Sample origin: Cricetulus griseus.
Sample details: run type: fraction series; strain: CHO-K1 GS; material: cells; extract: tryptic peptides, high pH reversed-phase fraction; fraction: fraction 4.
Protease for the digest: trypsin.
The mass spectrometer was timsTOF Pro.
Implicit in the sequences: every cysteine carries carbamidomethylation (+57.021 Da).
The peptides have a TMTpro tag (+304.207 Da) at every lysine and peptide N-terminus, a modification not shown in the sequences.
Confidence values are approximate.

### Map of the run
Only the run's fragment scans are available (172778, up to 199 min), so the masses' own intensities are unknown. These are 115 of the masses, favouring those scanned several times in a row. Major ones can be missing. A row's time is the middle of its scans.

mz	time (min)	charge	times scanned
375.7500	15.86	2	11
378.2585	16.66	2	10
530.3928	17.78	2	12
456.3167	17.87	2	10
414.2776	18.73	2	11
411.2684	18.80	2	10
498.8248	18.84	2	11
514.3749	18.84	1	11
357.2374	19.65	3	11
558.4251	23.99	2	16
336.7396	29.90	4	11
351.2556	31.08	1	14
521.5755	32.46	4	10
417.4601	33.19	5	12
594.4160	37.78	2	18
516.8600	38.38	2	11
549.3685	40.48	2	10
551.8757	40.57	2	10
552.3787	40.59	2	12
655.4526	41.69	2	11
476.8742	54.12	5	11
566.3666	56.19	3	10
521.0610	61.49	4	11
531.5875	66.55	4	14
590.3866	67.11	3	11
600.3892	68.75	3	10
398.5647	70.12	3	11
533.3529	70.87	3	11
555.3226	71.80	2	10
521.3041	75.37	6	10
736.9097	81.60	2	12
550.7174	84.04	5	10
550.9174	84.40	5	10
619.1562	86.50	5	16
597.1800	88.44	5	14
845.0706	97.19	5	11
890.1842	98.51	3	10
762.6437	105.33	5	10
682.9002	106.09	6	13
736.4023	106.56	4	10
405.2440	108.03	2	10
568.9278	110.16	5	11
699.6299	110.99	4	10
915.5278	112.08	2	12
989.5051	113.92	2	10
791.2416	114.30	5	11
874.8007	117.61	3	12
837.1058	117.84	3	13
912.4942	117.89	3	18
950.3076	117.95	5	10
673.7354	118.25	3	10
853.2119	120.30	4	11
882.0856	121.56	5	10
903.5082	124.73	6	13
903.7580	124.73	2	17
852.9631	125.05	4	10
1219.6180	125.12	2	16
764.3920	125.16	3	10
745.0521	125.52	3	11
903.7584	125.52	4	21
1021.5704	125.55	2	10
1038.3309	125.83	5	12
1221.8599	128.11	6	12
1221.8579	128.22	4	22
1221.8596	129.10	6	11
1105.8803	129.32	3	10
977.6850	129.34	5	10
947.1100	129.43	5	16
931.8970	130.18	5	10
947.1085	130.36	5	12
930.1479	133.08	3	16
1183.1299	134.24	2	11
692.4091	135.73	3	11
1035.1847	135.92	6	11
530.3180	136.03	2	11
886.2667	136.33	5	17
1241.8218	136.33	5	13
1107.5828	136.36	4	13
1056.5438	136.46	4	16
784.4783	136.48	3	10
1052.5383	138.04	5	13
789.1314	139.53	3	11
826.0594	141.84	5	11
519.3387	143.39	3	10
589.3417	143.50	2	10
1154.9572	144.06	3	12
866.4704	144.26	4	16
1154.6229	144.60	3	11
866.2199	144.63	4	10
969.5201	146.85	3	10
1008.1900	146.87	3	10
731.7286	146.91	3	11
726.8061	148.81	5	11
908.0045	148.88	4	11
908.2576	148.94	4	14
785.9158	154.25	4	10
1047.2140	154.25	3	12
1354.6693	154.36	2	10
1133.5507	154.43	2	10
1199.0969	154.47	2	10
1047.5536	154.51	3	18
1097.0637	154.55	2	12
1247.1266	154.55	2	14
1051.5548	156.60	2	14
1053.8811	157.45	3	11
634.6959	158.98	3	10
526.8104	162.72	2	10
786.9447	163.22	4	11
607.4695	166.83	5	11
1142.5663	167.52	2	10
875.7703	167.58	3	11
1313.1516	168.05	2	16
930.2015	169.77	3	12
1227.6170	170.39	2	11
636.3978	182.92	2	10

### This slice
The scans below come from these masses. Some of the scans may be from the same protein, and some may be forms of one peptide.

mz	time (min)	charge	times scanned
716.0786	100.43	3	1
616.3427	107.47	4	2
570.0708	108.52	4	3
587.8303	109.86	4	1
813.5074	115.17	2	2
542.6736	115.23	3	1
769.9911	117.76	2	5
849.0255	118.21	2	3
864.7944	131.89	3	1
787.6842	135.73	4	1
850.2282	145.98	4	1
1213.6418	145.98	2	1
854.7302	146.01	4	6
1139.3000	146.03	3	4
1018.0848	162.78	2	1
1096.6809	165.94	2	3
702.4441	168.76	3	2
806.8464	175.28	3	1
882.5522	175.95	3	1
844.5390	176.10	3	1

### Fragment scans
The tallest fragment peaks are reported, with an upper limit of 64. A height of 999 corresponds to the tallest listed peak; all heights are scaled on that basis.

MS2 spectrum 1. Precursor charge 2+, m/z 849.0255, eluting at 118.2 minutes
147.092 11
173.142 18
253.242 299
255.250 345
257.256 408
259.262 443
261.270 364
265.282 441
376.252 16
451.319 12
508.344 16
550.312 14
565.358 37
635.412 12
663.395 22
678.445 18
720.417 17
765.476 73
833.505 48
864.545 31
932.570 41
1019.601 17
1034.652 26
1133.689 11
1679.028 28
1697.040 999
Top hit: ASSLGLVSLGGK
Est. probability: 90%
Assignments: 376.252 = b1, 451.319 = y1, 508.344 = y2, 550.312 = b3, 565.358 = y3, 663.395 = b4, 678.445 = y4, 720.417 = b5, 765.476 = y5, 833.505 = b6, 864.545 = y6, 932.570 = b7, 1019.601 = b8, 1034.652 = y8, 1697.040 = parent

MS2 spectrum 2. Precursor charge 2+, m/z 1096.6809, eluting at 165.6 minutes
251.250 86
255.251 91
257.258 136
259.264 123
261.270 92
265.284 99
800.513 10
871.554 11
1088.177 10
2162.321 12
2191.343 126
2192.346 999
Top hit: SPLVVASSLGLVSLGGK
Est. probability: 60%
Assignments: 800.513 = b5, 871.554 = b6, 1088.177 = parent-NH3(2+), 2192.346 = parent

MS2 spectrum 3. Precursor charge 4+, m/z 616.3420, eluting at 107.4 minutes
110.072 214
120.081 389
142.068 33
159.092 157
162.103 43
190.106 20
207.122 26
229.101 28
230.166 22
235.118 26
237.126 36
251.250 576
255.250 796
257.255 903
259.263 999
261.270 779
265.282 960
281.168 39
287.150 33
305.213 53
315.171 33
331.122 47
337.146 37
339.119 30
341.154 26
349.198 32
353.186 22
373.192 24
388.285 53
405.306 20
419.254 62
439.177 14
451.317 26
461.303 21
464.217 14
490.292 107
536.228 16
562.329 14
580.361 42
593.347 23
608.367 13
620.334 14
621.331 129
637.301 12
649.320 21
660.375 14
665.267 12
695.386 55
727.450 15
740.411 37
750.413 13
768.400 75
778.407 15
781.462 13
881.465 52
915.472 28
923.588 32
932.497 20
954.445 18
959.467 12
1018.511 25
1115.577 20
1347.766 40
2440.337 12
Top hit: NAMFFKPHWDEK
Est. probability: 99%
Assignments: 110.072 = imm H, 120.081 = imm F, 159.092 = imm W, 305.213 = whole tag, 419.254 = b1, 451.317 = y1, 490.292 = b2, 580.361 = y2, 621.331 = b3, 695.386 = y3, 768.400 = b4, 881.465 = y4, 915.472 = b5, 1115.577 = y6, 1347.766 = b6

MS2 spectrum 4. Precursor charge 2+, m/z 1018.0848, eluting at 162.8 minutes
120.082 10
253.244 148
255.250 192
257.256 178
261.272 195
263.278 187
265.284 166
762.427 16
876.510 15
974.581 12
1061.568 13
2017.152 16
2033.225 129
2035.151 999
Top hit: TDGALLVNAMFFK
Est. probability: 85%
Assignments: 120.082 = imm F, 762.427 = b5, 876.510 = y4, 974.581 = b7, 1061.568 = y6, 2035.151 = parent

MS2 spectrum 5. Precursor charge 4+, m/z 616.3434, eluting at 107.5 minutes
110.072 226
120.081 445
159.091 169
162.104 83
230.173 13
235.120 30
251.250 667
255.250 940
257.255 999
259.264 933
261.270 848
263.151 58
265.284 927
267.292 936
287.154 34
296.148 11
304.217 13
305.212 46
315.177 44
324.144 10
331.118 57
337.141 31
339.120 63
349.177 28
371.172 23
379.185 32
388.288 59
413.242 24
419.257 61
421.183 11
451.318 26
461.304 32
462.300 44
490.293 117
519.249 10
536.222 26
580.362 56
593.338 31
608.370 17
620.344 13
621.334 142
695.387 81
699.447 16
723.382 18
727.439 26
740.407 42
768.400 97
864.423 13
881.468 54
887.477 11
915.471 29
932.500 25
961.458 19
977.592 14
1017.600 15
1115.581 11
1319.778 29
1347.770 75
The same precursor as scan 3 and at about the same time. Shared peaks include scan 3's b4, b5, b6, y1, y2, y3, y4 and y6.
Top hit: NAMFFKPHWDEK
Est. probability: 99%
Assignments: 110.072 = imm H, 120.081 = imm F, 159.091 = imm W, 305.212 = whole tag, 419.257 = b1, 451.318 = y1, 462.300 = a2, 490.293 = b2, 580.362 = y2, 593.338 = a3, 621.334 = b3, 695.387 = y3, 740.407 = a4, 768.400 = b4, 881.468 = y4, 887.477 = a5, 915.471 = b5, 1115.581 = y6, 1319.778 = a6, 1347.770 = b6

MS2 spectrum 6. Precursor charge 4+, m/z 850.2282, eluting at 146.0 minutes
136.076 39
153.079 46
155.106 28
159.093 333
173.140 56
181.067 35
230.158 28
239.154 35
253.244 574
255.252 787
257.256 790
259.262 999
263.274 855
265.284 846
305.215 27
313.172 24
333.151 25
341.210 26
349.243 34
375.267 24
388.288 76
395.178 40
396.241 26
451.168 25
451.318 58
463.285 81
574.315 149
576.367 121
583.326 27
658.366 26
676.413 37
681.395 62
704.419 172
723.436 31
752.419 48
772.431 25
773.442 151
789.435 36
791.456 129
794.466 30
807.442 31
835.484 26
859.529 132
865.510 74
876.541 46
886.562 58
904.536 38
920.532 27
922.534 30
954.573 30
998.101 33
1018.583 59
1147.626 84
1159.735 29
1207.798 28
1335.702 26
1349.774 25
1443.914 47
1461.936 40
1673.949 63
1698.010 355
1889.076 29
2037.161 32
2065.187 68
Top hit: SALQSINEWASQTTDGKLPEVT(-18.01)K
Est. probability: 60%
Lower-ranked matches: SALQSINEWASQTTDGKLPE(-18.01)VTK (20%)
Assignments (top candidate): 159.093 = imm W, 305.215 = whole tag, 451.318 = y1, 463.285 = b2, 576.367 = b3, 704.419 = b4, 752.419 = y22(4+), 773.442 = b5-H2O, 791.456 = b5, 859.529 = y5, 876.541 = a6, 904.536 = b6, 1018.583 = b7, 1147.626 = b8, 1443.914 = y8-H2O, 1461.936 = y8, 1889.076 = y12-H2O, 2065.187 = y14

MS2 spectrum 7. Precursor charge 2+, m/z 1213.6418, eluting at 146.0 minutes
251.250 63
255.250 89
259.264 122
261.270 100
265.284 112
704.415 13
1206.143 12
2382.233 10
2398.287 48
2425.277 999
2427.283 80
Top hit: SALQSINEWASQTT(-18.01)DGK
Est. probability: 10%
Lower-ranked matches: SALQSINEWASQT(-18.01)TDGK (10%); SALQSINEWAS(-18.01)QTTDGK (5%); SALQS(-18.01)INEWASQTTDGK (5%)
Assignments (top candidate): 704.415 = b4

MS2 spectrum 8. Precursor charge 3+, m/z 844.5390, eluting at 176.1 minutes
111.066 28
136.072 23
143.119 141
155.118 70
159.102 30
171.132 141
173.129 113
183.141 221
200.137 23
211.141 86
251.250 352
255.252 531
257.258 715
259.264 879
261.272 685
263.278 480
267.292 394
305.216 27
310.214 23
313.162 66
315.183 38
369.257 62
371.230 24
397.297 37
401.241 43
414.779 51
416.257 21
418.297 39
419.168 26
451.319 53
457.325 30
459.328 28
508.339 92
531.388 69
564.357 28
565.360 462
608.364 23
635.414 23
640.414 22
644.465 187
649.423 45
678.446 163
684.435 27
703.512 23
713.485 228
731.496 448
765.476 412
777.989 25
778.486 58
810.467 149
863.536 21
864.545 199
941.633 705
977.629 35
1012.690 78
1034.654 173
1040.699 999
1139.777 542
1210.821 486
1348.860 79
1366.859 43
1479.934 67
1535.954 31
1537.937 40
Relative to scan 1, this peptide measures about 834.56 Da heavier. Recurring here: that scan's y1, y2, y3, y4, y5, y6 and y8.
Top hit: ILLSPLVVASSLGLVSLGGK
Est. probability: 99%
Assignments: 305.216 = whole tag, 310.214 = internal PLV, 371.230 = internal SLGL, 418.297 = b1, 451.319 = y1, 508.339 = y2, 565.360 = y3, 644.465 = b3, 678.446 = y4, 713.485 = b4-H2O, 731.496 = b4, 765.476 = y5, 864.545 = y6, 941.633 = b6, 977.629 = y7, 1034.654 = y8, 1040.699 = b7, 1139.777 = b8, 1366.859 = b11-H2O, 1479.934 = b12-H2O

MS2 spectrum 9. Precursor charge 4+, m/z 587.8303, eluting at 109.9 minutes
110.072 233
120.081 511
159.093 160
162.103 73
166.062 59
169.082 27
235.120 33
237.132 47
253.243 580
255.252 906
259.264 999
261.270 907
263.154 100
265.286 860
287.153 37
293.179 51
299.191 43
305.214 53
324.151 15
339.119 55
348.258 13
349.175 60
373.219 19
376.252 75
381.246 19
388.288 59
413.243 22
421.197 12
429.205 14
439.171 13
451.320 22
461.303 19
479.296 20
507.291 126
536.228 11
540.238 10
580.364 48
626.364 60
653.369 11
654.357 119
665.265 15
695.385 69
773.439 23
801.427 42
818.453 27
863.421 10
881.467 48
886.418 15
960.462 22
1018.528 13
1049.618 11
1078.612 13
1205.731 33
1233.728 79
Relative to scan 3, the neutral mass is about 114.05 Da lighter. Shared peaks include scan 3's y1, y2, y3 and y4. Moved by the same mass: scan 3's b2 to 376.252 (b1 here), b3 to 507.291 (b2 here), b4 to 654.357 (b3 here), b5 to 801.427 (b4 here), b6 to 1233.728 (b5 here).
Top hit: AMFFKPHWDEK
Est. probability: 99%
Assignments: 110.072 = imm H, 120.081 = imm F, 159.093 = imm W, 305.214 = whole tag, 348.258 = a1, 376.252 = b1, 421.197 = internal PHW, 439.171 = internal HWD, 451.320 = y1, 479.296 = a2, 507.291 = b2, 536.228 = internal PHWD, 580.364 = y2, 626.364 = a3, 654.357 = b3, 665.265 = internal PHWDE, 695.385 = y3, 801.427 = b4, 818.453 = b8-H2O(2+), 881.467 = y4, 1018.528 = y5, 1205.731 = a5, 1233.728 = b5

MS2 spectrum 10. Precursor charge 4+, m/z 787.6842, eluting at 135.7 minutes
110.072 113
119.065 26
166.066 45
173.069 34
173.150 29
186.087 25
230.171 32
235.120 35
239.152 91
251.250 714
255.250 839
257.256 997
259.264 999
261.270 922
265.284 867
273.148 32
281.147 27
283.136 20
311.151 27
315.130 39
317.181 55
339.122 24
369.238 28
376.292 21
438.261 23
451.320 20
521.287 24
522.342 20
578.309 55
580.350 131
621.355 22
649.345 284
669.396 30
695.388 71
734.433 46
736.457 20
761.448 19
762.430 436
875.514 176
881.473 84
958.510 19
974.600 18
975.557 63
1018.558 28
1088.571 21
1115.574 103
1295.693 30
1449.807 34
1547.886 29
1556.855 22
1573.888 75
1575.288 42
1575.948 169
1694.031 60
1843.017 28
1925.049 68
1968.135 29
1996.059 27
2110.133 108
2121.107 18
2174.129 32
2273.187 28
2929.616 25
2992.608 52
Compared with scan 5, this peptide measures about 685.36 Da heavier. The peaks in common include that scan's y1, y3, y4 and y6.
Top hit: TDGALLVNAM(+15.99)FFKPHWDEK
Est. probability: 99%
Assignments: 110.072 = imm H, 451.320 = y1, 521.287 = b2, 578.309 = b3, 621.355 = a4, 649.345 = b4, 695.388 = y3, 734.433 = a5, 762.430 = b5, 875.514 = b6, 881.473 = y4, 1115.574 = y6, 1547.886 = y7, 1925.049 = y10-CH4SO, 2110.133 = y12-CH4SO, 2174.129 = y12, 2273.187 = y13

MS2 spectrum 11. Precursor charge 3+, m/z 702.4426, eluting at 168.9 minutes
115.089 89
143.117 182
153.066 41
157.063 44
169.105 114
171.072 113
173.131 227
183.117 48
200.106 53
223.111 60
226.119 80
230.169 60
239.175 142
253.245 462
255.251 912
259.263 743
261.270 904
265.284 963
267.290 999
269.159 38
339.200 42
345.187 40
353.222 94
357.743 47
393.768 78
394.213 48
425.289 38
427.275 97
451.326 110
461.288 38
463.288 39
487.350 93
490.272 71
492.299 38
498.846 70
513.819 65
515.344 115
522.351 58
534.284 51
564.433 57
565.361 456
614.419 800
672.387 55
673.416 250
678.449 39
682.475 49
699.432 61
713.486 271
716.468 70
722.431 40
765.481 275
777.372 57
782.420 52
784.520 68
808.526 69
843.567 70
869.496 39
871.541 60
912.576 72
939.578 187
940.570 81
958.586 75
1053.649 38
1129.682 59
Relative to scan 1, this peptide measures about 408.27 Da heavier. Recurring here: that scan's y1, y3, y4 and y5. Moved by the same mass: scan 1's b1 to 784.520 (b5 here), b3 to 958.586 (b7 here).
Top hit: PLVVASSLGLVSLGGK
Est. probability: 99%
Assignments: 451.326 = y1, 487.350 = a2, 515.344 = b2, 565.361 = y3, 614.419 = b3, 678.449 = y4, 713.486 = b4, 765.481 = y5, 784.520 = b5, 871.541 = b6, 940.570 = b7-H2O, 958.586 = b7, 1053.649 = b8-H2O

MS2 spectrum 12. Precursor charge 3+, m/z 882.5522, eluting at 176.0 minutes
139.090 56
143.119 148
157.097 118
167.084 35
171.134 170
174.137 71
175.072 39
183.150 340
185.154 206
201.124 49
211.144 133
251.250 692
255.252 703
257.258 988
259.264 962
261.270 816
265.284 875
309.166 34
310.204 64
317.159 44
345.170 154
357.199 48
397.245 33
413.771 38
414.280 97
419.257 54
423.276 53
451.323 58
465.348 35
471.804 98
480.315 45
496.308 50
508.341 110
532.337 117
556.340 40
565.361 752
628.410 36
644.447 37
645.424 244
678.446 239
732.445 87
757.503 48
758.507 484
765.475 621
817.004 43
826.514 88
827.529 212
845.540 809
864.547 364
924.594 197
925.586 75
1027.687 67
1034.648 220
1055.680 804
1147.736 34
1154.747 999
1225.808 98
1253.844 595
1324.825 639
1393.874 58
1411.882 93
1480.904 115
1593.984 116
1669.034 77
Against scan 8, the neutral mass is about 114.04 Da heavier. Recurring here: scan 8's y1, y2, y3, y4, y5, y6 and y8. Shifted by that mass: that scan's b1 to 532.337 (b2 here), b3 to 758.507 (b4 here), b4 to 845.540 (b5 here), b6 to 1055.680 (b7 here), b7 to 1154.747 (b8 here).
Top hit: NILLSPLVVASSLGLVSLGGK
Est. probability: 99%
Assignments: 175.072 = internal SS, 183.150 = internal PL-CO, 201.124 = internal LS, 211.144 = internal PL, 397.245 = internal SPLV, 419.257 = b1, 451.323 = y1, 480.315 = y7-H2O(2+), 508.341 = y2, 532.337 = b2, 565.361 = y3, 645.424 = b3, 678.446 = y4, 758.507 = b4, 765.475 = y5, 827.529 = b5-H2O, 845.540 = b5, 864.547 = y6, 1027.687 = a7, 1034.648 = y8, 1055.680 = b7, 1147.736 = y9, 1154.747 = b8, 1393.874 = b11-H2O, 1411.882 = b11, 1480.904 = b12-H2O, 1593.984 = b13-H2O, 1669.034 = b14

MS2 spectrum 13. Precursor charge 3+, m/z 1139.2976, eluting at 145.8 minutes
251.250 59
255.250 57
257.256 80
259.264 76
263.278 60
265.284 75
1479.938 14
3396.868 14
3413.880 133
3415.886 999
Top hit: SALQSINEWASQTTDGKLPEVTK
Est. probability: 60%
Assignments: 1479.938 = y8, 3415.886 = parent

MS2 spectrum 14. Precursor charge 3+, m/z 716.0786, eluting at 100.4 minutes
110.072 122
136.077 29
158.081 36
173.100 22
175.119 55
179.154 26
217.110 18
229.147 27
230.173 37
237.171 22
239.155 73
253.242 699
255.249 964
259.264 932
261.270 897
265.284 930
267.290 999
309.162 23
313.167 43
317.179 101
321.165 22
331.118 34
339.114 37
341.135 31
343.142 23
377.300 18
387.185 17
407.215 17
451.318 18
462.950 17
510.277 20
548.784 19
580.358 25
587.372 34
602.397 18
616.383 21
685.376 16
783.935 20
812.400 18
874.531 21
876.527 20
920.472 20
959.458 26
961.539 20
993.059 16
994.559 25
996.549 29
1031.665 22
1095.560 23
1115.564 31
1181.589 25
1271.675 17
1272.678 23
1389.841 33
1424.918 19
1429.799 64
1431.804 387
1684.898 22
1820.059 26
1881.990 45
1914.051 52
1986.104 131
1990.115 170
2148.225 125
Top hit: unidentified

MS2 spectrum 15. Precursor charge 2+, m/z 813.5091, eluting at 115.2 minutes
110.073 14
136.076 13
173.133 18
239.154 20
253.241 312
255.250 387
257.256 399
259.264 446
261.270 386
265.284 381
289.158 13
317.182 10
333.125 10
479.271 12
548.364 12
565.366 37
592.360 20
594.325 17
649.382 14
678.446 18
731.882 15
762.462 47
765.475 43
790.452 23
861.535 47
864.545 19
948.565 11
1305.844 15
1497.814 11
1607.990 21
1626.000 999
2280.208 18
Against scan 1, this peptide measures about 71.03 Da lighter. Shared peaks include scan 1's y3, y4, y5 and y6. Shifted by that mass: that scan's b3 to 479.271 (b2 here), b4 to 592.360 (b3 here), b5 to 649.382 (b4 here), b6 to 762.462 (b5 here), b7 to 861.535 (b6 here).
Top hit: SSLGLVSLGGK
Est. probability: 90%
Assignments: 479.271 = b2, 565.366 = y3, 592.360 = b3, 649.382 = b4, 678.446 = y4, 762.462 = b5, 765.475 = y5, 861.535 = b6, 864.545 = y6, 948.565 = b7, 1626.000 = parent

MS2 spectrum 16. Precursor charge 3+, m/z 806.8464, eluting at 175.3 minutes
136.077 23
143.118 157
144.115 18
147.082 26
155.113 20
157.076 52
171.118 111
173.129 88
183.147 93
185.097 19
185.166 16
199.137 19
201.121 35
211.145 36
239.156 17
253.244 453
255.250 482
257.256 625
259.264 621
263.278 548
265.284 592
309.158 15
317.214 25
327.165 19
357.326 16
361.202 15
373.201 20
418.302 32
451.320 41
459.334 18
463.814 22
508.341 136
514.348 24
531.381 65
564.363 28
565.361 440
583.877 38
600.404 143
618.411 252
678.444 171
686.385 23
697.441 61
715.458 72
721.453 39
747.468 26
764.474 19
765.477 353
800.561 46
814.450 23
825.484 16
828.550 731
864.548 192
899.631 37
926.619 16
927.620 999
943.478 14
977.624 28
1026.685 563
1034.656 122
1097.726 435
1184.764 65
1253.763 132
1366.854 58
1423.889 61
Against scan 8, the neutral mass is about 113.08 Da lighter. The peaks in common include that scan's y1, y2, y3, y4, y5, y6, y7 and y8. Moved by the same mass: that scan's b3 to 531.381 (b2 here), b4 to 618.411 (b3 here), b6 to 828.550 (b5 here), b7 to 927.620 (b6 here), b8 to 1026.685 (b7 here).
Top hit: LLSPLVVASSLGLVSLGGK
Est. probability: 99%
Assignments: 173.129 = internal LS-CO, 183.147 = internal PL-CO, 201.121 = internal LS, 211.145 = internal PL, 418.302 = b1, 451.320 = y1, 508.341 = y2, 531.381 = b2, 565.361 = y3, 600.404 = b3-H2O, 618.411 = b3, 678.444 = y4, 715.458 = b4, 747.468 = y5-H2O, 765.477 = y5, 828.550 = b5, 864.548 = y6, 927.620 = b6, 977.624 = y7, 1026.685 = b7, 1034.656 = y8, 1097.726 = b8, 1184.764 = b9, 1253.763 = b10-H2O, 1366.854 = b11-H2O, 1423.889 = b12-H2O

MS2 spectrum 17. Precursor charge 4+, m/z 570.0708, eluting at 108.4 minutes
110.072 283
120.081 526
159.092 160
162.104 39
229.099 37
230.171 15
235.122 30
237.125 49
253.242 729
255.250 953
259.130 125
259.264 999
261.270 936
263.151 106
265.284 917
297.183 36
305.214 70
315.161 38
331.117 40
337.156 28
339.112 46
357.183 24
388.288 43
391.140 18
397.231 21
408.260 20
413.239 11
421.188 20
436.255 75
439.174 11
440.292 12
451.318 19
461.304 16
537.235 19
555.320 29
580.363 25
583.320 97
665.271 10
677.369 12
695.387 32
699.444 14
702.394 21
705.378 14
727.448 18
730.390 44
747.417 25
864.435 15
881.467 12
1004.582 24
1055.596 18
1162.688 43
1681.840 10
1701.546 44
Relative to scan 9, the neutral mass is about 71.04 Da lighter. Shared peaks include that scan's y1, y2, y3 and y4. Moved by the same mass: scan 9's b2 to 436.255 (b1 here), b3 to 583.320 (b2 here), b4 to 730.390 (b3 here), b5 to 1162.688 (b4 here).
Top hit: MFFKPHWDEK
Est. probability: 99%
Assignments: 110.072 = imm H, 120.081 = imm F, 159.092 = imm W, 305.214 = whole tag, 408.260 = a1, 436.255 = b1, 439.174 = internal HWD, 451.318 = y1, 555.320 = a2, 580.363 = y2, 583.320 = b2, 677.369 = y3-H2O, 695.387 = y3, 702.394 = a3, 727.448 = internal FFK, 730.390 = b3, 864.435 = y4-NH3, 881.467 = y4, 1162.688 = b4

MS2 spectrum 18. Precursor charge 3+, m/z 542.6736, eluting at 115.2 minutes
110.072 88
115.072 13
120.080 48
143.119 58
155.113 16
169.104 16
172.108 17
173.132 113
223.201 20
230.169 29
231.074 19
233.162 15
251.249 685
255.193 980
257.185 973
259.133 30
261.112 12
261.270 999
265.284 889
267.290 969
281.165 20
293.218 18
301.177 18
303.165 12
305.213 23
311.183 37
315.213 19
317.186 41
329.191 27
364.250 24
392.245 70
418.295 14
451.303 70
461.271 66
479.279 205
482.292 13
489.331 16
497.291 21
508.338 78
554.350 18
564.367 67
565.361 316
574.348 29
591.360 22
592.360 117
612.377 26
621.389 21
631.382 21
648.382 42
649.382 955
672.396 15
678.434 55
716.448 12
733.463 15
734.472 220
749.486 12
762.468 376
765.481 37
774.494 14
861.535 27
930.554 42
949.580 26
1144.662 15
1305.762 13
Same neutral mass as scan 15, in a different charge state and at about the same time. The peaks in common include scan 15's b2, b3, b4, b5, b6, y3 and y5.
Top hit: SSLGLVSLGGK
Est. probability: 99%
Assignments: 305.213 = whole tag, 364.250 = a1, 392.245 = b1, 461.271 = b2-H2O, 479.279 = b2, 508.338 = y2, 564.367 = a3, 565.361 = y3, 574.348 = b3-H2O, 592.360 = b3, 621.389 = a4, 649.382 = b4, 734.472 = a5, 762.468 = b5, 765.481 = y5, 861.535 = b6, 930.554 = b7-H2O

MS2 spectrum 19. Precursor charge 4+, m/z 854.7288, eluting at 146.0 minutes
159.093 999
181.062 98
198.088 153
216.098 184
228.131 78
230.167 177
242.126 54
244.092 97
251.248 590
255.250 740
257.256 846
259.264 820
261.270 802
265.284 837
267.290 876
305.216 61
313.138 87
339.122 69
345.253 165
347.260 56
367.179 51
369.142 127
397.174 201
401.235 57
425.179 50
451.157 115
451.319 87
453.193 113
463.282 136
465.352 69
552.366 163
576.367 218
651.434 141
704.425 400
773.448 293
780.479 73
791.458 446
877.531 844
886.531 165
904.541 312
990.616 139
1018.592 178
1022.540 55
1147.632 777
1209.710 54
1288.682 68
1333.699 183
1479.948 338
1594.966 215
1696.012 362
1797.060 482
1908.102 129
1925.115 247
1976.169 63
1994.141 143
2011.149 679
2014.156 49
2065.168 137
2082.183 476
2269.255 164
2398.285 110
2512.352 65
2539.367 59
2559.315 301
Top hit: SALQSINEWASQTTDGKLPEVTK
Est. probability: 99%
Assignments: 159.093 = imm W, 198.088 = internal QS-H2O, 216.098 = internal QS, 244.092 = internal NE, 305.216 = whole tag, 451.319 = y1, 463.282 = b2, 552.366 = y2, 576.367 = b3, 651.434 = y3, 704.425 = b4, 773.448 = b5-H2O, 780.479 = y4, 791.458 = b5, 877.531 = y5, 886.531 = b6-H2O, 904.541 = b6, 990.616 = y6, 1018.592 = b7, 1147.632 = b8, 1333.699 = b9, 1479.948 = y8, 1594.966 = y9, 1696.012 = y10, 1797.060 = y11, 1908.102 = y12-NH3, 1925.115 = y12, 1994.141 = y13-H2O, 2065.168 = y14-H2O, 2269.255 = y15, 2398.285 = y16, 2512.352 = y17, 2539.367 = b18

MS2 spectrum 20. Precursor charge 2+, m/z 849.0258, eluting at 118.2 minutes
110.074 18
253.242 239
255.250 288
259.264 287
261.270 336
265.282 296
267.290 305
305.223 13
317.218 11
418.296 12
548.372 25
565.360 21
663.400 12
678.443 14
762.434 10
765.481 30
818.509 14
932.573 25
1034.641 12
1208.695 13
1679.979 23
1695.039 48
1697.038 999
The same precursor as scan 1 and at about the same time. Shared peaks include scan 1's b4, b7, y3, y4, y5 and y8.
Top hit: ASSLGLVSLGGK
Est. probability: 90%
Assignments: 565.360 = y3, 663.400 = b4, 678.443 = y4, 765.481 = y5, 932.573 = b7, 1034.641 = y8, 1697.038 = parent

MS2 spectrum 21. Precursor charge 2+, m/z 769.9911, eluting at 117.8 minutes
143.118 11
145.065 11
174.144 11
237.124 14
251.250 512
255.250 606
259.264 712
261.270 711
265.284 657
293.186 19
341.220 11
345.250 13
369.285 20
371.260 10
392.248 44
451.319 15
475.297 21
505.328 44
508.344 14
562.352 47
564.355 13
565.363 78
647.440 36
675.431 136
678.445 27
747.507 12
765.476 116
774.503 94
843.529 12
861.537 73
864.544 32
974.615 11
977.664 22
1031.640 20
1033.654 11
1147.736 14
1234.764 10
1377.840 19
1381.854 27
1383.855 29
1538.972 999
Against scan 18, the neutral mass is about 87.03 Da lighter. Recurring here: that scan's b1, y2, y3 and y5. Moved by the same mass: that scan's b3 to 505.328 (b2 here), b4 to 562.352 (b3 here), b5 to 675.431 (b4 here), b6 to 774.503 (b5 here).
Top hit: SLGLVSLGGK
Est. probability: 90%
Assignments: 392.248 = b1, 451.319 = y1, 505.328 = b2, 508.344 = y2, 562.352 = b3, 565.363 = y3, 647.440 = a4, 675.431 = b4, 678.445 = y4, 765.476 = y5, 774.503 = b5, 843.529 = b6-H2O, 861.537 = b6, 864.544 = y6, 974.615 = b7, 1031.640 = b8, 1147.736 = y9, 1538.972 = parent

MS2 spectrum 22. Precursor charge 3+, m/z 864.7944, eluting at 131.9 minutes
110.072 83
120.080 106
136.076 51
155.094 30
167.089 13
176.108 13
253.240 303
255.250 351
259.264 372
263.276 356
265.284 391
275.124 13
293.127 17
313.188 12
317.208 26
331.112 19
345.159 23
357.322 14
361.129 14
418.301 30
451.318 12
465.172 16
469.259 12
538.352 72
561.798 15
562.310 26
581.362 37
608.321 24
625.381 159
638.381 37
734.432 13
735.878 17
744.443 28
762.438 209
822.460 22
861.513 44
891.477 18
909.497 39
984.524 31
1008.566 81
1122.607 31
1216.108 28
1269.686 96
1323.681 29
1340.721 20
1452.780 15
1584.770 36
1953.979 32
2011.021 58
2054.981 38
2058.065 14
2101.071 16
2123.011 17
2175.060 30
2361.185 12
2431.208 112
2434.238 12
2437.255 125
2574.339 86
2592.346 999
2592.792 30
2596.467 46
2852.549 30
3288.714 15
Top hit: LYGPSSVNFAEDFVHSSK
Est. probability: 99%
Assignments: 110.072 = imm H, 120.080 = imm F, 136.076 = imm Y, 418.301 = b1, 451.318 = y1, 538.352 = y2, 562.310 = y7(2+), 581.362 = b2, 625.381 = y3, 638.381 = b3, 735.878 = y10(2+), 744.443 = y4-H2O, 762.438 = y4, 822.460 = b5, 861.513 = y5, 891.477 = b6-H2O, 909.497 = b6, 1008.566 = b7, 1122.607 = b8, 1269.686 = b9, 1323.681 = y9, 1340.721 = b10, 1584.770 = b12, 2054.981 = b16, 2175.060 = y17, 2592.346 = parent

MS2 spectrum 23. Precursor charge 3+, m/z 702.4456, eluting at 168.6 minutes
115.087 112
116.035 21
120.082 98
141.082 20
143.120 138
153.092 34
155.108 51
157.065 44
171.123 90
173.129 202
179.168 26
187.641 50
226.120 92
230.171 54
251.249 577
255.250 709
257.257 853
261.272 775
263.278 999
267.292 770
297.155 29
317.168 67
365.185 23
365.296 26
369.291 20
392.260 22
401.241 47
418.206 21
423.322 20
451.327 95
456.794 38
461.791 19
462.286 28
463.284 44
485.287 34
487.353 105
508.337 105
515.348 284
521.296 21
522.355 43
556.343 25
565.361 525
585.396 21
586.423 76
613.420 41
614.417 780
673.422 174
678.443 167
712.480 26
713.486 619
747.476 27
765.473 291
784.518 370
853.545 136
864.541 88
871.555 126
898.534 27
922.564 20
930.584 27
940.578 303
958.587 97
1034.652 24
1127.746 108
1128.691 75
Same precursor as scan 11 and at about the same time. The peaks in common include that scan's b3, b4, b5, b6, b7, y3, y4 and y5.
Top hit: PLVVASSLGLVSLGGK
Est. probability: 99%
Assignments: 487.353 = a2, 508.337 = y2, 515.348 = b2, 565.361 = y3, 586.423 = a3, 614.417 = b3, 678.443 = y4, 713.486 = b4, 747.476 = y5-H2O, 765.473 = y5, 784.518 = b5, 853.545 = b6-H2O, 864.541 = y6, 871.555 = b6, 940.578 = b7-H2O, 958.587 = b7, 1034.652 = y8, 1128.691 = b9

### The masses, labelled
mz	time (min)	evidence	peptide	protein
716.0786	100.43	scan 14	unassigned	-
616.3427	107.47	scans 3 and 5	NAMFFKPHWDEK	Serpin H1 (G3IDD4)
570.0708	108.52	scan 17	MFFKPHWDEK	Serpin H1 (G3IDD4)
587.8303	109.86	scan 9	AMFFKPHWDEK	Serpin H1 (G3IDD4)
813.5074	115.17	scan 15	SSLGLVSLGGK	Serpin H1 (G3IDD4)
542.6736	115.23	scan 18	SSLGLVSLGGK	Serpin H1 (G3IDD4)
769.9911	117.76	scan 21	SLGLVSLGGK	Serpin H1 (G3IDD4)
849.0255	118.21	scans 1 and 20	ASSLGLVSLGGK	Serpin H1 (G3IDD4)
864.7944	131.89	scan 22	LYGPSSVNFAEDFVHSSK	Serpin H1 (G3IDD4)
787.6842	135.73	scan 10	TDGALLVNAM(+15.99)FFKPHWDEK	Serpin H1 (G3IDD4)
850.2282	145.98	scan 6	SALQSINEWASQTTDGKLPEVT(-18.01)K (site uncertain)	Serpin H1 (G3IDD4)
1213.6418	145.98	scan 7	SALQSINEWASQTT(-18.01)DGK (only a guess)	Serpin H1 (G3IDD4), if the peptide is right
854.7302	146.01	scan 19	SALQSINEWASQTTDGKLPEVTK	Serpin H1 (G3IDD4)
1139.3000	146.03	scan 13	SALQSINEWASQTTDGKLPEVTK (uncertain)	Serpin H1 (G3IDD4), if the peptide is right
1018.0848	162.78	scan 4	TDGALLVNAMFFK	Serpin H1 (G3IDD4)
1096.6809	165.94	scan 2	SPLVVASSLGLVSLGGK (uncertain)	Serpin H1 (G3IDD4), if the peptide is right
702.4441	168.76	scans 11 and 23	PLVVASSLGLVSLGGK	Serpin H1 (G3IDD4)
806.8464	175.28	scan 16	LLSPLVVASSLGLVSLGGK	Serpin H1 (G3IDD4)
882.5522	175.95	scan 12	NILLSPLVVASSLGLVSLGGK	Serpin H1 (G3IDD4)
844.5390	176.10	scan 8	ILLSPLVVASSLGLVSLGGK	Serpin H1 (G3IDD4)

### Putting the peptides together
- Scans 1, 3, 4, 5, 6, 8, 9, 10, 11, 12, 15, 16, 17, 18, 19, 20, 21, 22 and 23: 14 peptides of Serpin H1 (I79_021710, G3IDD4). These scans cover residues 65-85, 133-150, 167-189 and 194-212 of its 417 residues. Scans 2, 7 and 13 may belong here too.